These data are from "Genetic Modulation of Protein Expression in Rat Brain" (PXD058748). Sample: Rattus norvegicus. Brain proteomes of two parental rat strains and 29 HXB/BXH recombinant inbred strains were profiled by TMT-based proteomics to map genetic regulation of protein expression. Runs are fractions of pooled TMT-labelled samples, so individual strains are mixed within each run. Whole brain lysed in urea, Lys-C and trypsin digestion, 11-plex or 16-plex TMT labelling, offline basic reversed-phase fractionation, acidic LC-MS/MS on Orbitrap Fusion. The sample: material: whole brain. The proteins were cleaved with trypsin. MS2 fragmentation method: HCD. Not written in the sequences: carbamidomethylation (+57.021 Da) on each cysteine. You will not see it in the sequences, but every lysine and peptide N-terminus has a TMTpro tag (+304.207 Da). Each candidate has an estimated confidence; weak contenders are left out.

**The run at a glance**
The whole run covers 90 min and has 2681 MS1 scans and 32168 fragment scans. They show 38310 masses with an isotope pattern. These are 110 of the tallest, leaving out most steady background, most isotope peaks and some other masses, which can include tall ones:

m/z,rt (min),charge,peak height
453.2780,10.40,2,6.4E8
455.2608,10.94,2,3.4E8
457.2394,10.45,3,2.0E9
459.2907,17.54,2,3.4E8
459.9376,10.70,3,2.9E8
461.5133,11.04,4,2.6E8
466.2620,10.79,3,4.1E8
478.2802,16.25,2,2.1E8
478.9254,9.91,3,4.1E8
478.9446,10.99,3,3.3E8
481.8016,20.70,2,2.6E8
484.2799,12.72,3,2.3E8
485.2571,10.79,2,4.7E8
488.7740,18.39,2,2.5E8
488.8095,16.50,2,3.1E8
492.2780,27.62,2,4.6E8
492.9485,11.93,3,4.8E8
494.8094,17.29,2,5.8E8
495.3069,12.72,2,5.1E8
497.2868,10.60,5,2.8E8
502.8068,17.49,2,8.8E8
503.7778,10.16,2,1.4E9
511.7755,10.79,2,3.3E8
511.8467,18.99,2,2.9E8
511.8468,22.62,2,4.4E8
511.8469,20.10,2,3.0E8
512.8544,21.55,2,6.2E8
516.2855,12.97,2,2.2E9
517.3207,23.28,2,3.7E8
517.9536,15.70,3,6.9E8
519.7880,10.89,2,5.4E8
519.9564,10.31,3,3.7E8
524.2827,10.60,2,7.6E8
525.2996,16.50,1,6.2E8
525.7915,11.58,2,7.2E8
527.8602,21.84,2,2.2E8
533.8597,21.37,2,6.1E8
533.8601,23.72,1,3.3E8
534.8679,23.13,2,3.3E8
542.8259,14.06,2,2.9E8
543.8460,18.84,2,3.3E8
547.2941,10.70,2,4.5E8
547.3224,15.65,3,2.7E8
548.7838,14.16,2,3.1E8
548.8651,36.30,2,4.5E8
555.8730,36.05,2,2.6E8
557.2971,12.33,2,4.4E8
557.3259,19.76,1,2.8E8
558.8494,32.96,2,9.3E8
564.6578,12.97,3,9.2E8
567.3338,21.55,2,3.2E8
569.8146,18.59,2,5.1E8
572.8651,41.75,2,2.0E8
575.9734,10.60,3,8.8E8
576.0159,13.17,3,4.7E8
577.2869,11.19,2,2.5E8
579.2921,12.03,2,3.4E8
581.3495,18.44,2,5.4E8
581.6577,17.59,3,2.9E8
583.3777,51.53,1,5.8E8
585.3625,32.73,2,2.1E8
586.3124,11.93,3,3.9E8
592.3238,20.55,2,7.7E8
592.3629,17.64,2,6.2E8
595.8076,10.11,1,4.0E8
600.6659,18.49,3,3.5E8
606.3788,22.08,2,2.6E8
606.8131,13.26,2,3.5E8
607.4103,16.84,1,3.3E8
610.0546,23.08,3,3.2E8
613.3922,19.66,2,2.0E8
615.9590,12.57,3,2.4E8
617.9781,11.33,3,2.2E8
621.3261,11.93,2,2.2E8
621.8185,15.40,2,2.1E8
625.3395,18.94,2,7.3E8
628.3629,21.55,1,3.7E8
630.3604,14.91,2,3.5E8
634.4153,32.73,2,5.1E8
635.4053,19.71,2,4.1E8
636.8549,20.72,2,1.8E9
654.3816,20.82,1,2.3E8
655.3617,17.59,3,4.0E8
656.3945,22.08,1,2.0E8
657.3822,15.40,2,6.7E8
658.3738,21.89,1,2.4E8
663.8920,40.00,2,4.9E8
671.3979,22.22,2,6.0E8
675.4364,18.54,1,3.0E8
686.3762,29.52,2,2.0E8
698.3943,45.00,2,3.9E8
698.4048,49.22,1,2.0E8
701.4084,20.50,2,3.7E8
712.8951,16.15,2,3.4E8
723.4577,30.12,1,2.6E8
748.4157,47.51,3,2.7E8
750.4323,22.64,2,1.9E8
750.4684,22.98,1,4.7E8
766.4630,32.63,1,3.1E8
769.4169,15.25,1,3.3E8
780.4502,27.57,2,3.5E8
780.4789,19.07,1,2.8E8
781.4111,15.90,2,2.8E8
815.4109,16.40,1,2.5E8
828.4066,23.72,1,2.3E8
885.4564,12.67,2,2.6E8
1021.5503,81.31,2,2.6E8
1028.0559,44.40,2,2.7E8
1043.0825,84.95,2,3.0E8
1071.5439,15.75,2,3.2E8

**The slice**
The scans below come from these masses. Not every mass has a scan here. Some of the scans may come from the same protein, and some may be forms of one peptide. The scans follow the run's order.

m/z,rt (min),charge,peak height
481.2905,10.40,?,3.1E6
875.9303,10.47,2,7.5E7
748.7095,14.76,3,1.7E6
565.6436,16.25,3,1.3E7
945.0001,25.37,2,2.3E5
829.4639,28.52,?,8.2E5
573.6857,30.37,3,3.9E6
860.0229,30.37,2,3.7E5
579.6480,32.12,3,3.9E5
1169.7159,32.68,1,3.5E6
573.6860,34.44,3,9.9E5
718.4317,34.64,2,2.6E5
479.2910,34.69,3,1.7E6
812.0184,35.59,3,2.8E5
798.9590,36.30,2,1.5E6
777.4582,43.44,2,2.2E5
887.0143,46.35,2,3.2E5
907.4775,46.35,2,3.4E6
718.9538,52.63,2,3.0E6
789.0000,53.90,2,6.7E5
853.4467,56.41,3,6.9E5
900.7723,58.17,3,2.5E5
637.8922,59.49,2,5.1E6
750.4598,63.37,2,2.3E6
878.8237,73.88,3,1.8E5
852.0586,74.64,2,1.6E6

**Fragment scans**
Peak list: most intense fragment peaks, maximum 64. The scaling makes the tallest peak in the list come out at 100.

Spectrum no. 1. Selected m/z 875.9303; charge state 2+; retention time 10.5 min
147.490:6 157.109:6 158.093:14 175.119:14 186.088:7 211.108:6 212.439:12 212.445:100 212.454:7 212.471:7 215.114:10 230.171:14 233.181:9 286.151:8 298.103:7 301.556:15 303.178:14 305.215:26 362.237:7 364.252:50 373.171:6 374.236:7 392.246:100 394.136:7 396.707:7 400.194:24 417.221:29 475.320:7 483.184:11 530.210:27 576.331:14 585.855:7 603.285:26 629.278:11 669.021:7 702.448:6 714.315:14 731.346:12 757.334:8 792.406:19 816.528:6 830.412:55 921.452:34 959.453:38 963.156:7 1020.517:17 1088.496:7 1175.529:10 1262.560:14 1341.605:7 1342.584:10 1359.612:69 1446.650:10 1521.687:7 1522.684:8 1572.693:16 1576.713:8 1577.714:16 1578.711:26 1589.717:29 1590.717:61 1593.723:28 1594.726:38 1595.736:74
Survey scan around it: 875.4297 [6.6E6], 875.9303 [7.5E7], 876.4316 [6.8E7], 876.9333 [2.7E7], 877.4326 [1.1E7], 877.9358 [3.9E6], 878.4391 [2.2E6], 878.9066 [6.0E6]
Proposed sequence: SPSSEEVQGENAGR (prob. 99%)
Matched peaks: 175.12 (y1) | 303.18 (y3) | 417.22 (y4) | 603.29 (y6) | 731.35 (y7) | 830.41 (y8) | 959.45 (y9) | 1088.50 (y10) | 1175.53 (y11) | 1262.56 (y12) | 1359.61 (y13) | 392.25 (b1) | 576.33 (b3) | 792.41 (b5) | 921.45 (b6) | 1020.52 (b7) | 157.11 (y1-18) | 158.09 (y1-17) | 215.11 (y2-17) | 286.15 (y3-17) | 400.19 (y4-17) | 714.32 (y7-17) | 1341.61 (y13-18) | 1342.58 (y13-17) | 364.25 (a1) | 186.09 (int QG) | 530.21 (int PSSEE) | 629.28 (int PSSEEV) | 305.22 (intact tag)

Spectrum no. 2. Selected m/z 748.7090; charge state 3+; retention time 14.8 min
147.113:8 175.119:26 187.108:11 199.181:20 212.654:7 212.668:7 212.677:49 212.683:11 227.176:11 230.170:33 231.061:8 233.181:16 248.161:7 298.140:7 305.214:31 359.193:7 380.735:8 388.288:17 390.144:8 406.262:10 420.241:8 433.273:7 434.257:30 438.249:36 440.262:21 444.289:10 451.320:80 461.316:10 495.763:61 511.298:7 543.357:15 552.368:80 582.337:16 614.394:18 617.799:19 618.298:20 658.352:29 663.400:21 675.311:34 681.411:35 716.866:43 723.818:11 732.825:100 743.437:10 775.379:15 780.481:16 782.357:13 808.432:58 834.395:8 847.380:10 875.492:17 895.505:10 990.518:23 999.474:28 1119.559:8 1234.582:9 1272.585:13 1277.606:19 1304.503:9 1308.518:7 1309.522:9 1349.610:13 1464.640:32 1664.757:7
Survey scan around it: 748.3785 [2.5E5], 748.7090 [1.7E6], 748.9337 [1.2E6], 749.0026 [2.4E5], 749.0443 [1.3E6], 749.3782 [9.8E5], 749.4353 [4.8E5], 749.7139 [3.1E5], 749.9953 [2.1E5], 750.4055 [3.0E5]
Proposed sequence: RVAEDDEDDDVETK (prob. 99%)
Matched peaks: 451.32 (y1) | 552.37 (y2) | 681.41 (y3) | 780.48 (y4) | 895.51 (y5) | 461.32 (b1) | 380.74 (b4^2) | 875.49 (b5) | 438.25 (b5^2) | 990.52 (b6) | 495.76 (b6^2) | 1119.56 (b7) | 1234.58 (b8) | 617.80 (b8^2) | 1349.61 (b9) | 675.31 (b9^2) | 1464.64 (b10) | 732.83 (b10^2) | 782.36 (b11^2) | 663.40 (y3-18) | 543.36 (b2-17) | 614.39 (b3-17) | 743.44 (b4-17) | 723.82 (b10-18^2) | 231.06 (int DD) | 305.21 (intact tag) | 618.30 (b8^2 isotope)

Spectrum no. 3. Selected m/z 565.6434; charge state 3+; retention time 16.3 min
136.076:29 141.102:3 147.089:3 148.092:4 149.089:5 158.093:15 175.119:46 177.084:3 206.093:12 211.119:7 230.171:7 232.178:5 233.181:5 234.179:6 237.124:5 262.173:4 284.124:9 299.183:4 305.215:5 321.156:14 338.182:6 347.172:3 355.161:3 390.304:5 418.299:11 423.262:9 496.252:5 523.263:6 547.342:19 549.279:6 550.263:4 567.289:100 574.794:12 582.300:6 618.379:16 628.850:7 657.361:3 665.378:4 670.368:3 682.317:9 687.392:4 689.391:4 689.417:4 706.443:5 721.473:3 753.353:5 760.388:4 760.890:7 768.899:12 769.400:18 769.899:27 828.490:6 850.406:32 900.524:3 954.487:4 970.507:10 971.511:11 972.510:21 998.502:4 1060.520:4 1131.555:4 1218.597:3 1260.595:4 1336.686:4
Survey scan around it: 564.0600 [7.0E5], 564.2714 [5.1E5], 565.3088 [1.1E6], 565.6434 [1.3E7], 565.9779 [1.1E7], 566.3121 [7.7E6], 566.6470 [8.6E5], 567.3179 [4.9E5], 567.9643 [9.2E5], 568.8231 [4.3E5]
Proposed sequence: LEAARPADAGTYR (prob. 99%)
Matched peaks: 175.12 (y1) | 338.18 (y2) | 496.25 (y4) | 567.29 (y5) | 682.32 (y6) | 753.35 (y7) | 850.41 (y8) | 574.79 (y11^2) | 418.30 (b1) | 547.34 (b2) | 618.38 (b3) | 689.42 (b4) | 423.26 (b5^2) | 628.85 (b10^2) | 158.09 (y1-17) | 321.16 (y2-17) | 549.28 (y5-18) | 550.26 (y5-17) | 1060.52 (y10-17) | 1131.56 (y11-17) | 1260.60 (y12-17) | 828.49 (b5-17) | 670.37 (b11-18^2) | 390.30 (a1) | 284.12 (int PAD) | 299.18 (int AAR) | 355.16 (int PADA) | 136.08 (imm Y) | 305.22 (intact tag)

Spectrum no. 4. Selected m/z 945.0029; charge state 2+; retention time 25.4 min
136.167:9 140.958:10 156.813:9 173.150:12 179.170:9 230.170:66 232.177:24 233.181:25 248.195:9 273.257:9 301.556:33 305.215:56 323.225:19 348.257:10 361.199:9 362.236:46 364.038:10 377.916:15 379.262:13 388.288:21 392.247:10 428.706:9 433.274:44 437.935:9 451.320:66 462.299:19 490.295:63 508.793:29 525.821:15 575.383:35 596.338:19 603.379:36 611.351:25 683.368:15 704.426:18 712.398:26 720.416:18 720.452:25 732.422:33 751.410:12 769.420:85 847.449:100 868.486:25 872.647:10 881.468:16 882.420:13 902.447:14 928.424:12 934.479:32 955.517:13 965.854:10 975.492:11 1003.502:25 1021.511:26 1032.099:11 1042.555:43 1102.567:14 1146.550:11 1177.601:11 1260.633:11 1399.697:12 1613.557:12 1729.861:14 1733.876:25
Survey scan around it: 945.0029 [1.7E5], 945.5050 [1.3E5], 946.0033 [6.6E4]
Proposed sequence: GQLEDSSVGTCK (prob. 99%)
Matched peaks: 451.32 (y1) | 611.35 (y2) | 712.40 (y3) | 769.42 (y4) | 868.49 (y5) | 955.52 (y6) | 1042.56 (y7) | 1399.70 (y10) | 362.24 (b1) | 490.30 (b2) | 603.38 (b3) | 732.42 (b4) | 847.45 (b5) | 934.48 (b6) | 1021.51 (b7) | 1177.60 (b9) | 751.41 (y4-18) | 1003.50 (b7-18) | 1102.57 (b8-18) | 1260.63 (b10-18) | 462.30 (a2) | 575.38 (a3) | 704.43 (a4) | 305.22 (intact tag)

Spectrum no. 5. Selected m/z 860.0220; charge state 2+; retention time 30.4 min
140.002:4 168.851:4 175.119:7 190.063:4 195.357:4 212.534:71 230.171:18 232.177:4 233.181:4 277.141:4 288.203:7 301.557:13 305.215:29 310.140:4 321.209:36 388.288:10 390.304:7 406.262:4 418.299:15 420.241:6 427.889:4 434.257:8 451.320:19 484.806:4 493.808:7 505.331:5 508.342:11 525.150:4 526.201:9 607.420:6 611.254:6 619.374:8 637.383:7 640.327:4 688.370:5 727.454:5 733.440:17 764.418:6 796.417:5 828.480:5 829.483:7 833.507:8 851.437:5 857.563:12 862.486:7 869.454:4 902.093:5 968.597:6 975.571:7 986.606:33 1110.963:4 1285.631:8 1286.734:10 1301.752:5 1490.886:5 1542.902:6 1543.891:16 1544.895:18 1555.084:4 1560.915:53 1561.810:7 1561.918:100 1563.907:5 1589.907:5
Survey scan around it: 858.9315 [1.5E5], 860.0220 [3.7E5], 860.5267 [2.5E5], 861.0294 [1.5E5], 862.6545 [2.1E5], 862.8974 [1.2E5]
Proposed sequence: LSLDELHRK (prob. 99%)
Matched peaks: 451.32 (y1) | 607.42 (y2) | 857.56 (y4) | 986.61 (y5) | 493.81 (y5^2) | 1301.75 (y8) | 418.30 (b1) | 505.33 (b2) | 733.44 (b4) | 862.49 (b5) | 975.57 (b6) | 727.45 (y3-17) | 968.60 (y5-18) | 484.81 (y5-18^2) | 390.30 (a1) | 305.22 (intact tag)

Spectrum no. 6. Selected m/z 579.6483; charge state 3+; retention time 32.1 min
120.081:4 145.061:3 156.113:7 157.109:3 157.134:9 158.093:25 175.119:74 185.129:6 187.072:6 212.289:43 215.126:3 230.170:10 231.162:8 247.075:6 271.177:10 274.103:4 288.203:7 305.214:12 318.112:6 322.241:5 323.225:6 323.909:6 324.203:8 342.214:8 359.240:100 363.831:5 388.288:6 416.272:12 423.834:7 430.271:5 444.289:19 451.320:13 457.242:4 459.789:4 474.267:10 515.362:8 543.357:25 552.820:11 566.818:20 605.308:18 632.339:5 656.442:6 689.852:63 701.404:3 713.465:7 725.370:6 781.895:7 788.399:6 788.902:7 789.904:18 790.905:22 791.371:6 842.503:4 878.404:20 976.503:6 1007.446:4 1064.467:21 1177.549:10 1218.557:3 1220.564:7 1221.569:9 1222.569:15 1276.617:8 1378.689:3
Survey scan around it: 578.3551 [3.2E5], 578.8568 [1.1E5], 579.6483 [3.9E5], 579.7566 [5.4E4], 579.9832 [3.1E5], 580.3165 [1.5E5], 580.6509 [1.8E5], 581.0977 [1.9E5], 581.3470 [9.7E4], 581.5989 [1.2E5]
Proposed sequence: RVLGESGEMDALR (prob. 99%)
Matched peaks: 175.12 (y1) | 288.20 (y2) | 359.24 (y3) | 474.27 (y4) | 605.31 (y5) | 791.37 (y7) | 878.40 (y8) | 1007.45 (y9) | 1064.47 (y10) | 1177.55 (y11) | 1276.62 (y12) | 231.16 (b1^2) | 430.27 (b5^2) | 566.82 (b8^2) | 632.34 (b9^2) | 1378.69 (b10) | 689.85 (b10^2) | 725.37 (b11^2) | 157.11 (y1-18) | 158.09 (y1-17) | 271.18 (y2-17) | 342.21 (y3-17) | 457.24 (y4-17) | 543.36 (b2-17) | 656.44 (b3-17) | 713.47 (b4-17) | 842.50 (b5-17) | 145.06 (int SG) | 157.13 (int AL-28) | 185.13 (int AL) | 187.07 (int GE) | 247.08 (int MD) | 274.10 (int GES) | 318.11 (int GEM) | 305.21 (intact tag)

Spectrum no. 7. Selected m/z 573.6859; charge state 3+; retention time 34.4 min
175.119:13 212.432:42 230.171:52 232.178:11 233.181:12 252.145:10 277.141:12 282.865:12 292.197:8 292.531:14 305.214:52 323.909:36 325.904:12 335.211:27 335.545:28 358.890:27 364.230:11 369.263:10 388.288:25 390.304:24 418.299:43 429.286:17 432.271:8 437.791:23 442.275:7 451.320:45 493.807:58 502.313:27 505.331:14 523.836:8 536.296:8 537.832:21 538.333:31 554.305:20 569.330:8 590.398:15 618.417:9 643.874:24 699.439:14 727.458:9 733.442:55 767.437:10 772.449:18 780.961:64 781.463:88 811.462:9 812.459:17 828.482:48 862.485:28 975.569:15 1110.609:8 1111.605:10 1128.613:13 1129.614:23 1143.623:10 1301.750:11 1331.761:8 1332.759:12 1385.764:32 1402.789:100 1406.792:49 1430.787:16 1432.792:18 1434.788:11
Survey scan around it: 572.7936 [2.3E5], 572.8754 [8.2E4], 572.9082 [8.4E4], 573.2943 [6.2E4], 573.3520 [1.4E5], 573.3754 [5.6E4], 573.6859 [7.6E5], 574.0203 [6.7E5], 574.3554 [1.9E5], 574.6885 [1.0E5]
The same neutral mass as scan 5, at another charge, but 4 min later. Recurring here: that scan's b1, b2, b4, b5, b6, y1, y5^2 and y8.
Proposed sequence: LSLDELHRK (prob. 99%)
Matched peaks: 451.32 (y1) | 429.29 (y4^2) | 493.81 (y5^2) | 1301.75 (y8) | 418.30 (b1) | 505.33 (b2) | 618.42 (b3) | 733.44 (b4) | 862.49 (b5) | 975.57 (b6) | 590.40 (y2-17) | 727.46 (y3-17) | 364.23 (y3-17^2) | 390.30 (a1) | 536.30 (int ELHR) | 305.21 (intact tag)

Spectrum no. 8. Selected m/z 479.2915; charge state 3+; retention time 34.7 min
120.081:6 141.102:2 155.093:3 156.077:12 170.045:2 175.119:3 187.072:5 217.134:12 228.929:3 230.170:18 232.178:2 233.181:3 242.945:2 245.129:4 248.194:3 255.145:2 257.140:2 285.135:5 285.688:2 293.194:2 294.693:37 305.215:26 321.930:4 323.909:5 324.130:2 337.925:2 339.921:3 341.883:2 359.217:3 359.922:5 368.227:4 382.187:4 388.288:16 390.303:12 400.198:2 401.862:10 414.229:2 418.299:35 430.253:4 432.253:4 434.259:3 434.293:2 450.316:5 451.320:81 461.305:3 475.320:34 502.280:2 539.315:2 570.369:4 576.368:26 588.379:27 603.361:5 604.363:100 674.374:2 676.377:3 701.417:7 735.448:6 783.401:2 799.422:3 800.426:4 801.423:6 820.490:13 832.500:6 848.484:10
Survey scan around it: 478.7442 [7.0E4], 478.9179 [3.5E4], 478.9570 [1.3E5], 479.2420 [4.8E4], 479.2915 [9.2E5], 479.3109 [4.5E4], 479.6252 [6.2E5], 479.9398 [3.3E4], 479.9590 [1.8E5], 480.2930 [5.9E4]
Proposed sequence: LGEPFHK (prob. 99%)
Matched peaks: 451.32 (y1) | 588.38 (y2) | 294.69 (y2^2) | 735.45 (y3) | 368.23 (y3^2) | 832.50 (y4) | 418.30 (b1) | 475.32 (b2) | 604.36 (b3) | 701.42 (b4) | 848.48 (b5) | 434.29 (y1-17) | 570.37 (y2-18) | 390.30 (a1) | 576.37 (a3) | 820.49 (a5) | 187.07 (int GE) | 217.13 (int PF-28) | 245.13 (int PF) | 257.14 (int FH-28) | 285.14 (int FH) | 382.19 (int PFH) | 120.08 (imm F) | 305.22 (intact tag)

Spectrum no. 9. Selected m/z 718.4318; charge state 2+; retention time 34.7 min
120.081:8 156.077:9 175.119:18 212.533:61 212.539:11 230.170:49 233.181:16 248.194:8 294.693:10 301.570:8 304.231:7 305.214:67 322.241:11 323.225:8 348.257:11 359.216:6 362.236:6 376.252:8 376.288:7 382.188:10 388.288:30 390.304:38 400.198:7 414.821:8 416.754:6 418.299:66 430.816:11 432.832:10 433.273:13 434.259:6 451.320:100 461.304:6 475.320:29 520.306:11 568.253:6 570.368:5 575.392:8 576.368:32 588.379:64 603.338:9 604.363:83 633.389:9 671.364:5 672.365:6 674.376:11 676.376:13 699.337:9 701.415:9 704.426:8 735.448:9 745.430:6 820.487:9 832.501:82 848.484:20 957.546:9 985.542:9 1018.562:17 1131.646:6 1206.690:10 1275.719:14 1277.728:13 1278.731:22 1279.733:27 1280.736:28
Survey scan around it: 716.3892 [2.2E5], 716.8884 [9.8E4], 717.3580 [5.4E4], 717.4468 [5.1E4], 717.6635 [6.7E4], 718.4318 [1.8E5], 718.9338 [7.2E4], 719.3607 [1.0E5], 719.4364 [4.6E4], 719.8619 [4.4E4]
Same neutral mass as scan 8, in a different charge state and at about the same time. The peaks in common include that scan's b2, b3, b4, b5, y1, y2, y3 and y4.
Proposed sequence: LGEPFHK (prob. 98%)
Matched peaks: 451.32 (y1) | 588.38 (y2) | 735.45 (y3) | 832.50 (y4) | 416.75 (y4^2) | 1018.56 (y6) | 418.30 (b1) | 475.32 (b2) | 604.36 (b3) | 701.42 (b4) | 848.48 (b5) | 985.54 (b6) | 570.37 (y2-18) | 390.30 (a1) | 576.37 (a3) | 820.49 (a5) | 957.55 (a6) | 382.19 (int PFH) | 120.08 (imm F) | 305.21 (intact tag)

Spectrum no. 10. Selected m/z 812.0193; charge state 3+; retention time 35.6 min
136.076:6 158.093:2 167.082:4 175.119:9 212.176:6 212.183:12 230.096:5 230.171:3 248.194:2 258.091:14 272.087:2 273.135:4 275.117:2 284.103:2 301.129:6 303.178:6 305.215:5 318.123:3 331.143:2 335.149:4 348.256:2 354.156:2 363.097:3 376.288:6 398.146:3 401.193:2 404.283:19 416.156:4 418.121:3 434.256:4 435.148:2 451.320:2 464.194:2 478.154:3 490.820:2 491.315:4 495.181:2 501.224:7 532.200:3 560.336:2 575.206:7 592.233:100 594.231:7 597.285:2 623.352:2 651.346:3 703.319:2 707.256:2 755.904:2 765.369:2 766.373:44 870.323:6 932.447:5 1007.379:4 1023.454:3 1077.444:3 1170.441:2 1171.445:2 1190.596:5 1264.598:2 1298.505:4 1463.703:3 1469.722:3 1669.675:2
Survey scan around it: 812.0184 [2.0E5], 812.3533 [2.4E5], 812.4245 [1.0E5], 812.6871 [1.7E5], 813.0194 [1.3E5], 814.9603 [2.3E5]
Proposed sequence: VSCDPCLGAYHYDPCCR (prob. 99%)
Matched peaks: 175.12 (y1) | 335.15 (y2) | 495.18 (y3) | 592.23 (y4) | 707.26 (y5) | 870.32 (y6) | 1007.38 (y7) | 1170.44 (y8) | 1298.51 (y10) | 404.28 (b1) | 491.32 (b2) | 651.35 (b3) | 766.37 (b4) | 1023.45 (b6) | 1264.60 (b9) | 158.09 (y1-17) | 318.12 (y2-17) | 478.15 (y3-17) | 575.21 (y4-17) | 376.29 (a1) | 623.35 (a3) | 230.10 (int PC-28) | 258.09 (int PC) | 273.14 (int YH-28) | 301.13 (int YH) | 331.14 (int CLG) | 363.10 (int SCD) | 416.16 (int HYD) | 418.12 (int PCC) | 464.19 (int YHY) | 136.08 (imm Y) | 305.22 (intact tag) | 1171.45 (y8 isotope)

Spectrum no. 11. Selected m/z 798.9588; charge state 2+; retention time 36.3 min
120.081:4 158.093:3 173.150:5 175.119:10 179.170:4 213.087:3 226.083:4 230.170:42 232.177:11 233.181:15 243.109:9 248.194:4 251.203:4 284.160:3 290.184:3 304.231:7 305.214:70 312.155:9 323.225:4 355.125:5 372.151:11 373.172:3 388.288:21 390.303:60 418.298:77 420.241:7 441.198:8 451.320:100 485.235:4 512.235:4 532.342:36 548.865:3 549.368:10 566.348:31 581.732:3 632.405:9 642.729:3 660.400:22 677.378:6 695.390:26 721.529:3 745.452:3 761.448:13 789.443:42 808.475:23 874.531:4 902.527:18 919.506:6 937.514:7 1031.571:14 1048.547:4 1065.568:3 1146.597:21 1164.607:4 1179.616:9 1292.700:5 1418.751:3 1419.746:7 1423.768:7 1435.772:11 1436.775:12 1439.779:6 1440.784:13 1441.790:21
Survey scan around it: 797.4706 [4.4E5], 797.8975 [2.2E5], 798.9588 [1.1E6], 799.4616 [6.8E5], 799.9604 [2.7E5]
Proposed sequence: INQELEDK (prob. 99%)
Matched peaks: 451.32 (y1) | 566.35 (y2) | 695.39 (y3) | 808.48 (y4) | 937.51 (y5) | 1065.57 (y6) | 1179.62 (y7) | 418.30 (b1) | 532.34 (b2) | 660.40 (b3) | 789.44 (b4) | 902.53 (b5) | 1031.57 (b6) | 1146.60 (b7) | 677.38 (y3-18) | 919.51 (y5-18) | 1048.55 (y6-17) | 390.30 (a1) | 632.41 (a3) | 761.45 (a4) | 874.53 (a5) | 243.11 (int NQ) | 372.15 (int NQE) | 485.24 (int NQEL) | 305.21 (intact tag)

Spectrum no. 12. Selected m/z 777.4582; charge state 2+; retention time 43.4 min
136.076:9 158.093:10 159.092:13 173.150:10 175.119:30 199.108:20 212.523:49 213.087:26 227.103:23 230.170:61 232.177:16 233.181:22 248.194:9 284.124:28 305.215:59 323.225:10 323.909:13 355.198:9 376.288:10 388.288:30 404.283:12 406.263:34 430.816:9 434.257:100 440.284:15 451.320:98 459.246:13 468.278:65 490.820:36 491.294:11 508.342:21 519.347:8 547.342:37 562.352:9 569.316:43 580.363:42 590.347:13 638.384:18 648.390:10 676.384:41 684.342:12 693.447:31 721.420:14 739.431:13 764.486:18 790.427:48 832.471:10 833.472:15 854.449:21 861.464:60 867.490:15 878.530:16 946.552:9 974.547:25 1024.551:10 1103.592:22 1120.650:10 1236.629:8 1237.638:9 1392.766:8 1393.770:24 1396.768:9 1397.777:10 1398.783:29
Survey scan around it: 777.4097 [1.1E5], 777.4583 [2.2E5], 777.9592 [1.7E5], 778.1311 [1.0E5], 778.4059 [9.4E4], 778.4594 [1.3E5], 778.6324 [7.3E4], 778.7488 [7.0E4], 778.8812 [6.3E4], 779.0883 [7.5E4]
Proposed sequence: ELENALEK (prob. 99%)
Matched peaks: 451.32 (y1) | 580.36 (y2) | 693.45 (y3) | 764.49 (y4) | 878.53 (y5) | 1120.65 (y7) | 434.26 (b1) | 547.34 (b2) | 676.38 (b3) | 790.43 (b4) | 861.46 (b5) | 974.55 (b6) | 1103.59 (b7) | 562.35 (y2-18) | 406.26 (a1) | 519.35 (a2) | 648.39 (a3) | 833.47 (a5) | 946.55 (a6) | 305.22 (intact tag)
Apparently also in the isolation window: YLGTQPEPDAVGLDSGHIR/3 at m/z 777.08, with 175.12 (y1) | 569.32 (y5) | 638.38 (b3) | 684.34 (y6) | 739.43 (b4) | 854.45 (y8) | 867.49 (b5) | 1024.55 (y10) | 1236.63 (y12)

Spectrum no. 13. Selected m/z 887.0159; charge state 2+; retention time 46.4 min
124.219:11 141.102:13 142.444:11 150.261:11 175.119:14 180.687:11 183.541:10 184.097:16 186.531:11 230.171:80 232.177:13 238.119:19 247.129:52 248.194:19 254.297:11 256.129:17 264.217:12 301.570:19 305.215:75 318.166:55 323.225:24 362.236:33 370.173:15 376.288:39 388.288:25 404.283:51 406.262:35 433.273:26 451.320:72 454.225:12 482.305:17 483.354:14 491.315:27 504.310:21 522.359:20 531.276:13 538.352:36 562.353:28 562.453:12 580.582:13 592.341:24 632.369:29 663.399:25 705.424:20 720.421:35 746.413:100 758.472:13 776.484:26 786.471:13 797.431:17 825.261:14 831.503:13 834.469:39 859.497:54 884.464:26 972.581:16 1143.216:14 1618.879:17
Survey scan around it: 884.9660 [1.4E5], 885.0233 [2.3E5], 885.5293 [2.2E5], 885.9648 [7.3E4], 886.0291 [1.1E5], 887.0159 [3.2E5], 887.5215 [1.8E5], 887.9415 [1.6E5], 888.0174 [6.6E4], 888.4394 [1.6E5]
Proposed sequence: VSATLLSGSDSK (prob. 99%)
Matched peaks: 451.32 (y1) | 538.35 (y2) | 797.43 (y5) | 884.46 (y6) | 404.28 (b1) | 491.32 (b2) | 562.35 (b3) | 663.40 (b4) | 776.48 (b5) | 758.47 (b5-18) | 376.29 (a1) | 305.22 (intact tag)

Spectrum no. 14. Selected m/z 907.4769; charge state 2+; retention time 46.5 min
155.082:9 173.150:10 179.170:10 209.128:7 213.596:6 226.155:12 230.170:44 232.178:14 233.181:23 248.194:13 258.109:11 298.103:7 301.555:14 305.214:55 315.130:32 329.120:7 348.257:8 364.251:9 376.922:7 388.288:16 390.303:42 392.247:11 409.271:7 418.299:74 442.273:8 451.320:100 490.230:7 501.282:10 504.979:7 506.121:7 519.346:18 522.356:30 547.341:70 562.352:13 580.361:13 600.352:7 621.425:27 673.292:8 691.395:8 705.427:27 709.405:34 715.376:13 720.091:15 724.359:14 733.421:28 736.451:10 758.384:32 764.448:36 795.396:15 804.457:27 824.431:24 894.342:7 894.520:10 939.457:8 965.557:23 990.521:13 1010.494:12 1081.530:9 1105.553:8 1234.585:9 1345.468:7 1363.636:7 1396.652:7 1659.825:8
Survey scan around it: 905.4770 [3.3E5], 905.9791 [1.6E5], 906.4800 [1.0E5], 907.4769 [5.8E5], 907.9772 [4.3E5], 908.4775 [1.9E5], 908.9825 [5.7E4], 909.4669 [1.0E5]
Proposed sequence: LEWAADDEEK (prob. 99%)
Matched peaks: 451.32 (y1) | 580.36 (y2) | 709.41 (y3) | 824.43 (y4) | 939.46 (y5) | 1010.49 (y6) | 1081.53 (y7) | 1396.65 (y9) | 418.30 (b1) | 547.34 (b2) | 733.42 (b3) | 804.46 (b4) | 990.52 (b6) | 1105.55 (b7) | 1234.59 (b8) | 1363.64 (b9) | 562.35 (y2-18) | 691.40 (y3-18) | 390.30 (a1) | 519.35 (a2) | 705.43 (a3) | 258.11 (int AAD) | 305.21 (intact tag)

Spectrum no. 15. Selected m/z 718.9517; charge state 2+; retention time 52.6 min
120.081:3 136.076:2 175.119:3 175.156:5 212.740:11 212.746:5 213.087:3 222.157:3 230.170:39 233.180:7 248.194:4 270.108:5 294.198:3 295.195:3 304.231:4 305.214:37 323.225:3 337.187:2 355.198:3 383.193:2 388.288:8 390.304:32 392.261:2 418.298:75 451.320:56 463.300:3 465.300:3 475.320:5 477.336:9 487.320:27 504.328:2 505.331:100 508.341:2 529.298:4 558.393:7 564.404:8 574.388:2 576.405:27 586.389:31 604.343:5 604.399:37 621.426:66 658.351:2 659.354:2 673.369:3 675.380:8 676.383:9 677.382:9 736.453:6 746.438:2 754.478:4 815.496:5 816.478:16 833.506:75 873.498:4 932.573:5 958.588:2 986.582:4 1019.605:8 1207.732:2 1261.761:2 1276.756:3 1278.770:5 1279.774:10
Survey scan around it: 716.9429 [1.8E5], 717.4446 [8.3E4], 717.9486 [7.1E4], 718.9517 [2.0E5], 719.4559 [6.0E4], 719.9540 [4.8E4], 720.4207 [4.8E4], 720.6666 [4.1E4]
Proposed sequence: LSVPDGLK (prob. 99%)
Matched peaks: 451.32 (y1) | 564.40 (y2) | 621.43 (y3) | 736.45 (y4) | 833.51 (y5) | 932.57 (y6) | 1019.61 (y7) | 418.30 (b1) | 505.33 (b2) | 604.40 (b3) | 816.48 (b5) | 873.50 (b6) | 986.58 (b7) | 815.50 (y5-18) | 487.32 (b2-18) | 586.39 (b3-18) | 390.30 (a1) | 477.34 (a2) | 576.41 (a3) | 958.59 (a7) | 213.09 (int PD) | 270.11 (int PDG) | 383.19 (int PDGL) | 305.21 (intact tag)

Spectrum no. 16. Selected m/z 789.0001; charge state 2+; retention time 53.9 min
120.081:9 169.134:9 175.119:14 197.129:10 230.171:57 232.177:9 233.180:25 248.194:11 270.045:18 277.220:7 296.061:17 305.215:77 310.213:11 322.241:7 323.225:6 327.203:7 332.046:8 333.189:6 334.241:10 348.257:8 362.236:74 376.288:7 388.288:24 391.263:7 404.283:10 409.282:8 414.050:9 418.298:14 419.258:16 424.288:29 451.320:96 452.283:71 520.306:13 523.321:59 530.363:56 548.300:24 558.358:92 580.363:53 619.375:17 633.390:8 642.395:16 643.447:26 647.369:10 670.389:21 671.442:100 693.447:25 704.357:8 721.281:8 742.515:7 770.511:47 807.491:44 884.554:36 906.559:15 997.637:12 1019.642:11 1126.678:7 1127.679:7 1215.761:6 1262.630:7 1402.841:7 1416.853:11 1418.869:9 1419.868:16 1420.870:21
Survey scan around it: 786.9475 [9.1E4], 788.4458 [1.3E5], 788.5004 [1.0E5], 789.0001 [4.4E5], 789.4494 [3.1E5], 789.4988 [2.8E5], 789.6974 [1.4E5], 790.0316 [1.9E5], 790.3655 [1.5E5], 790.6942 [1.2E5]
Proposed sequence: GPVLVNIEK (prob. 99%)
Matched peaks: 451.32 (y1) | 580.36 (y2) | 693.45 (y3) | 807.49 (y4) | 906.56 (y5) | 1019.64 (y6) | 1215.76 (y8) | 362.24 (b1) | 558.36 (b3) | 671.44 (b4) | 770.51 (b5) | 884.55 (b6) | 997.64 (b7) | 1126.68 (b8) | 334.24 (a1) | 530.36 (a3) | 643.45 (a4) | 742.52 (a5) | 169.13 (int PV-28) | 197.13 (int PV) | 310.21 (int PVL) | 327.20 (int LVN) | 409.28 (int PVLV) | 523.32 (int PVLVN) | 305.22 (intact tag) | 1127.68 (b8 isotope)

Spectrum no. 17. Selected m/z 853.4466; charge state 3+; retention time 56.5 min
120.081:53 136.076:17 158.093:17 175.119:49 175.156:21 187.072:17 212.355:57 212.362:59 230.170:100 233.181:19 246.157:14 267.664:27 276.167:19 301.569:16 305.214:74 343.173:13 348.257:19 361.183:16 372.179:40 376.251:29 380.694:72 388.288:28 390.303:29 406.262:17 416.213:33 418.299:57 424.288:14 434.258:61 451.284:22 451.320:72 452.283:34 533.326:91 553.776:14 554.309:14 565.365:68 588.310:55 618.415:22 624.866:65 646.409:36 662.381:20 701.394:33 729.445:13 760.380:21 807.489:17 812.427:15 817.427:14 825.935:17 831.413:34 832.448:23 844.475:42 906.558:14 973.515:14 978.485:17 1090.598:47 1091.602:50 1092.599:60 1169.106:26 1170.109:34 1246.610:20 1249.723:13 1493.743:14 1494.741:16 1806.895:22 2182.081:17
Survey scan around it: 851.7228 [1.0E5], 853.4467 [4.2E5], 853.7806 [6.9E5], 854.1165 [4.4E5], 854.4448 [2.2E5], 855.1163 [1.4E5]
Proposed sequence: LDLM[Oxidation]DEGTDARDVLENK (prob. 99%)
Matched peaks: 451.32 (y1) | 565.37 (y2) | 807.49 (y4) | 906.56 (y5) | 624.87 (y8^2) | 825.94 (y12^2) | 418.30 (b1) | 533.33 (b2) | 646.41 (b3) | 817.43 (y12-17^2) | 729.45 (b4-64) | 844.48 (b5-64) | 973.52 (b6-64) | 1246.61 (b9-64) | 760.38 (b11-18^2) | 390.30 (a1) | 618.42 (a3) | 343.17 (int DAR) | 305.21 (intact tag)

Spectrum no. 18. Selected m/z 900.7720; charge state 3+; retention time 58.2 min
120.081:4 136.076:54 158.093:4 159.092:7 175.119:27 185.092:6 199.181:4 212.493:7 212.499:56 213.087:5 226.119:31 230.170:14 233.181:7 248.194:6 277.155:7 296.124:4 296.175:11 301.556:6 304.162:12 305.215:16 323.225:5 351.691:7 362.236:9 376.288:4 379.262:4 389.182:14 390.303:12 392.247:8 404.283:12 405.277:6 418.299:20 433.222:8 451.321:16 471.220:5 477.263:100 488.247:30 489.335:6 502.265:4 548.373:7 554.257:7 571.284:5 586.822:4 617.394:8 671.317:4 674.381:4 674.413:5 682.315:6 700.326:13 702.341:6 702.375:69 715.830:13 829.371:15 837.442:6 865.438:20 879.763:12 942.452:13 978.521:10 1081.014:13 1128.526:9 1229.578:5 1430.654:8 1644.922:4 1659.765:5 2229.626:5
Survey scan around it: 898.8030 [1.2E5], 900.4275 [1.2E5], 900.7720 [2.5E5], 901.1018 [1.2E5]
Proposed sequence: GDPQYLLDSNTWIEEM[Oxidation]PSER (prob. 90%)
Matched peaks: 175.12 (y1) | 304.16 (y2) | 488.25 (y4) | 362.24 (b1) | 477.26 (b2) | 702.38 (b4) | 865.44 (b5) | 978.52 (b6) | 158.09 (y1-17) | 471.22 (y4-17) | 571.28 (y5-64) | 700.33 (y6-64) | 829.37 (y7-64) | 942.45 (y8-64) | 1128.53 (y9-64) | 1229.58 (y10-64) | 1430.65 (y12-64) | 674.38 (a4) | 837.44 (a5) | 185.09 (int PS) | 213.09 (int DP) | 226.12 (int PQ) | 277.16 (int YL) | 389.18 (int PQY) | 502.27 (int PQYL) | 136.08 (imm Y) | 159.09 (imm W) | 305.22 (intact tag)

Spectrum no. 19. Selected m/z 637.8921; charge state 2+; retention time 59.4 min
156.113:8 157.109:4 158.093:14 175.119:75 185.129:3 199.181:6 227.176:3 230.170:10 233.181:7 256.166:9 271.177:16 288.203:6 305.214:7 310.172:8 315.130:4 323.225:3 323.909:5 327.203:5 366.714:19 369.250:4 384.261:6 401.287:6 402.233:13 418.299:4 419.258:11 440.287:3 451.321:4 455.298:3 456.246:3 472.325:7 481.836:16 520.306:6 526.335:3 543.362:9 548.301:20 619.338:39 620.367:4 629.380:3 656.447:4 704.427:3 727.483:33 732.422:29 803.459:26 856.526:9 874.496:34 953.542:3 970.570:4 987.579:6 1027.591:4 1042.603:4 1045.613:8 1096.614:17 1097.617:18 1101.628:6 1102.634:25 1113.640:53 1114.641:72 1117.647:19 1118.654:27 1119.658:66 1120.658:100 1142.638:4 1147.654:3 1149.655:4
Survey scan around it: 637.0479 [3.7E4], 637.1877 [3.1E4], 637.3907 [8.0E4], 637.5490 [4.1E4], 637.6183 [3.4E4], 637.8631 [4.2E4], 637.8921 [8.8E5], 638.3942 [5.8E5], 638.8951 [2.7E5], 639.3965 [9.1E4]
Proposed sequence: NEALAALLR (prob. 99%)
Matched peaks: 175.12 (y1) | 288.20 (y2) | 401.29 (y3) | 472.33 (y4) | 543.36 (y5) | 656.45 (y6) | 727.48 (y7) | 856.53 (y8) | 419.26 (b1) | 548.30 (b2) | 619.34 (b3) | 732.42 (b4) | 803.46 (b5) | 874.50 (b6) | 987.58 (b7) | 157.11 (y1-18) | 158.09 (y1-17) | 271.18 (y2-17) | 384.26 (y3-17) | 455.30 (y4-17) | 526.34 (y5-17) | 520.31 (a2) | 704.43 (a4) | 629.38 (precursor-17^2) | 256.17 (int ALA) | 327.20 (int ALAA) | 369.25 (int LAAL) | 305.21 (intact tag)

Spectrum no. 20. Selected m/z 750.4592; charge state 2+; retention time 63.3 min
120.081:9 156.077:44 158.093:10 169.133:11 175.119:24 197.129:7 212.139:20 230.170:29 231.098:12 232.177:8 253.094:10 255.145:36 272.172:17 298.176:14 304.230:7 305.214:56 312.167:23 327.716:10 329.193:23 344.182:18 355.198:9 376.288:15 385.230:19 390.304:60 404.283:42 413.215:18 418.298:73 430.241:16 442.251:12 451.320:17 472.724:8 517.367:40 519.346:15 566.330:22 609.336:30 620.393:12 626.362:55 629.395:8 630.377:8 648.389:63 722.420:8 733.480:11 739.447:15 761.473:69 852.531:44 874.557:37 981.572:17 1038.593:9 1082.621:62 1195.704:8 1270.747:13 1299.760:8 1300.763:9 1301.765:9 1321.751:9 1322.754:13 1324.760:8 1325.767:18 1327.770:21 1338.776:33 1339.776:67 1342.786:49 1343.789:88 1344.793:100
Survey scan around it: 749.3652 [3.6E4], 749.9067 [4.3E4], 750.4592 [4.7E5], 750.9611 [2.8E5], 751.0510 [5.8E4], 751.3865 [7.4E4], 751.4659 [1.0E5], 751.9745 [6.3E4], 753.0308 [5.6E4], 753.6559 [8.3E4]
Proposed sequence: ITEIIPVTGPR (prob. 99%)
Matched peaks: 175.12 (y1) | 272.17 (y2) | 329.19 (y3) | 430.24 (y4) | 626.36 (y6) | 739.45 (y7) | 852.53 (y8) | 981.57 (y9) | 1082.62 (y10) | 418.30 (b1) | 519.35 (b2) | 648.39 (b3) | 761.47 (b4) | 874.56 (b5) | 158.09 (y1-17) | 255.15 (y2-17) | 312.17 (y3-17) | 413.22 (y4-17) | 609.34 (y6-17) | 722.42 (y7-17) | 630.38 (b3-18) | 390.30 (a1) | 620.39 (a3) | 733.48 (a4) | 169.13 (int PV-28) | 197.13 (int PV) | 231.10 (int TE) | 298.18 (int PVT) | 344.18 (int TEI) | 355.20 (int PVTG) | 305.21 (intact tag)

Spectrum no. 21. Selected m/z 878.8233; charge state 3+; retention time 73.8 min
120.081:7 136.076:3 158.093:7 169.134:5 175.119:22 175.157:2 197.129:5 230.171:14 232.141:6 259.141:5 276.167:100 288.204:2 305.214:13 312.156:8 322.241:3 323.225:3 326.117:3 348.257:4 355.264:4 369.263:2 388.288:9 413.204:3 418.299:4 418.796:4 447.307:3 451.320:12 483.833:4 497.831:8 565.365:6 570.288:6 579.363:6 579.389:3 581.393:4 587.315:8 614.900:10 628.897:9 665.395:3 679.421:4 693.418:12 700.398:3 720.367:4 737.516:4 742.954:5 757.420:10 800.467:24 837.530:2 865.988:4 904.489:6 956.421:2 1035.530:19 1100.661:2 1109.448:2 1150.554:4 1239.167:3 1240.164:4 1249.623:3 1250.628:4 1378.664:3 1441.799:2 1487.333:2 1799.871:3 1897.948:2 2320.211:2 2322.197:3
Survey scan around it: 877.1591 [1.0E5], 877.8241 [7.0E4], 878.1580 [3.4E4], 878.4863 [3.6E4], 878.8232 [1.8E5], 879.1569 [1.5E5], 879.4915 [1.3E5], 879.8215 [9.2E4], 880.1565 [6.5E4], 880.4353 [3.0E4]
Proposed sequence: KVGTYVEVDMFGLPVDTR (prob. 99%)
Matched peaks: 175.12 (y1) | 276.17 (y2) | 587.32 (y5) | 700.40 (y6) | 757.42 (y7) | 904.49 (y8) | 1035.53 (y9) | 1150.55 (y10) | 1249.62 (y11) | 1378.66 (y12) | 1897.95 (y17) | 737.52 (b1) | 369.26 (b1^2) | 418.80 (b2^2) | 447.31 (b3^2) | 497.83 (b4^2) | 579.36 (b5^2) | 628.90 (b6^2) | 693.42 (b7^2) | 742.95 (b8^2) | 800.47 (b9^2) | 865.99 (b10^2) | 158.09 (y1-17) | 259.14 (y2-17) | 570.29 (y5-17) | 169.13 (int PV-28) | 197.13 (int PV) | 312.16 (int PVD) | 413.20 (int PVDT) | 120.08 (imm F) | 136.08 (imm Y) | 305.21 (intact tag) | 1250.63 (y11 isotope)

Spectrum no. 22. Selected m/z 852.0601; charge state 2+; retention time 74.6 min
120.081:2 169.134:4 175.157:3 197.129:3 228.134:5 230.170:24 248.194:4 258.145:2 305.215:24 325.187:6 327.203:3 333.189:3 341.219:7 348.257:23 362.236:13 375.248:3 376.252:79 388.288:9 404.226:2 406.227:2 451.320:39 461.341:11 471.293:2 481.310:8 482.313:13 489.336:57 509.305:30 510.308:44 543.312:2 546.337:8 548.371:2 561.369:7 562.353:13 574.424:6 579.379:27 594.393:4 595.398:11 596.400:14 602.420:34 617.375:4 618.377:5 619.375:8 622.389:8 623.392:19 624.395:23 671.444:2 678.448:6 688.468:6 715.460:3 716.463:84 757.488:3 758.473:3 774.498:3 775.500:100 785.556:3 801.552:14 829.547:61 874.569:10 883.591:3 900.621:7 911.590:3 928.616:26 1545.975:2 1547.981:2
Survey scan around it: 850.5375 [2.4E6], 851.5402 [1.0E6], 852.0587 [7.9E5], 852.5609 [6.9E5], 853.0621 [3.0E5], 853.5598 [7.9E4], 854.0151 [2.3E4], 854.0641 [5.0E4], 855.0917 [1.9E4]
Proposed sequence: ALLNLVPVQK (prob. 99%)
Matched peaks: 451.32 (y1) | 579.38 (y2) | 678.45 (y3) | 775.50 (y4) | 874.57 (y5) | 376.25 (b1) | 489.34 (b2) | 602.42 (b3) | 716.46 (b4) | 829.55 (b5) | 928.62 (b6) | 561.37 (y2-18) | 562.35 (y2-17) | 757.49 (y4-18) | 758.47 (y4-17) | 911.59 (b6-17) | 348.26 (a1) | 461.34 (a2) | 574.42 (a3) | 688.47 (a4) | 801.55 (a5) | 900.62 (a6) | 169.13 (int VP-28) | 197.13 (int VP) | 228.13 (int LN) | 325.19 (int PVQ) | 327.20 (int NLV) | 341.22 (int LLN) | 305.22 (intact tag)

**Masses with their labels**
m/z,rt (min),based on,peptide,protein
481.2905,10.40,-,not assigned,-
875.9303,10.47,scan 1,SPSSEEVQGENAGR,Plcb1
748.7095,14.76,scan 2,RVAEDDEDDDVETK,Ptma
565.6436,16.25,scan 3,LEAARPADAGTYR,Igsf8
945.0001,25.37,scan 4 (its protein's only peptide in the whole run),GQLEDSSVGTCK,Snx16 (rests on one peptide)
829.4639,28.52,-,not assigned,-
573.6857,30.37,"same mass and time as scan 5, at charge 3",LSLDELHRK,Atp1a1
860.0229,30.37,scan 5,LSLDELHRK,Atp1a1
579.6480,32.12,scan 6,RVLGESGEMDALR,Scn2a (or a close relative)
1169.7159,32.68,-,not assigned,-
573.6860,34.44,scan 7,LSLDELHRK,Atp1a1
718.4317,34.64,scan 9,LGEPFHK,Plxna4
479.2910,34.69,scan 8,LGEPFHK,Plxna4
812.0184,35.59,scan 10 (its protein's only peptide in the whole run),VSCDPCLGAYHYDPCCR,Spata2 (rests on one peptide)
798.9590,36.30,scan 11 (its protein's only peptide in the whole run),INQELEDK,Begain (rests on one peptide)
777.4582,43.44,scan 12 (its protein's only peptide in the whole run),ELENALEK,Hmbs (rests on one peptide)
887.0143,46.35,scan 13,VSATLLSGSDSK,C4
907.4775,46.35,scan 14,LEWAADDEEK,Psd3
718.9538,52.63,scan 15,LSVPDGLK,Slc4a1
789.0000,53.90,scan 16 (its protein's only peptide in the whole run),GPVLVNIEK,Vwa8 (rests on one peptide)
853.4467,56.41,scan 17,LDLM[Oxidation]DEGTDARDVLENK,Dnm1 (or a close relative)
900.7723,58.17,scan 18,GDPQYLLDSNTWIEEM[Oxidation]PSER,C4
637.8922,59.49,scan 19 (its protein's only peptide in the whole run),NEALAALLR,Pls3 (rests on one peptide)
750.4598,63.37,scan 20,ITEIIPVTGPR,Plxna4
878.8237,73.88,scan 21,KVGTYVEVDMFGLPVDTR,Plcb1
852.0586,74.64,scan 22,ALLNLVPVQK,Slc4a1

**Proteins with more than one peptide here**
- Scans 1 and 21: 2 peptides of 1-phosphatidylinositol 4,5-bisphosphate phosphodiesterase beta-1 (Plcb1, P10687). These scans cover residues 692-709 and 1197-1210 of its 1216 residues.
- Scans 8, 9 and 20: 2 peptides of Plexin-A4 (Plxna4, D3ZES7). These scans cover residues 148-154 and 859-869 of its 1893 residues.
- Scans 13 and 18: 2 peptides of Complement C4 (C4, P08649). These scans cover residues 403-414 and 1690-1709 of its 1737 residues.
- Scans 15 and 22: 2 peptides of Band 3 anion transport protein (Slc4a1, P23562). These scans cover residues 344-353 and 648-655 of its 927 residues.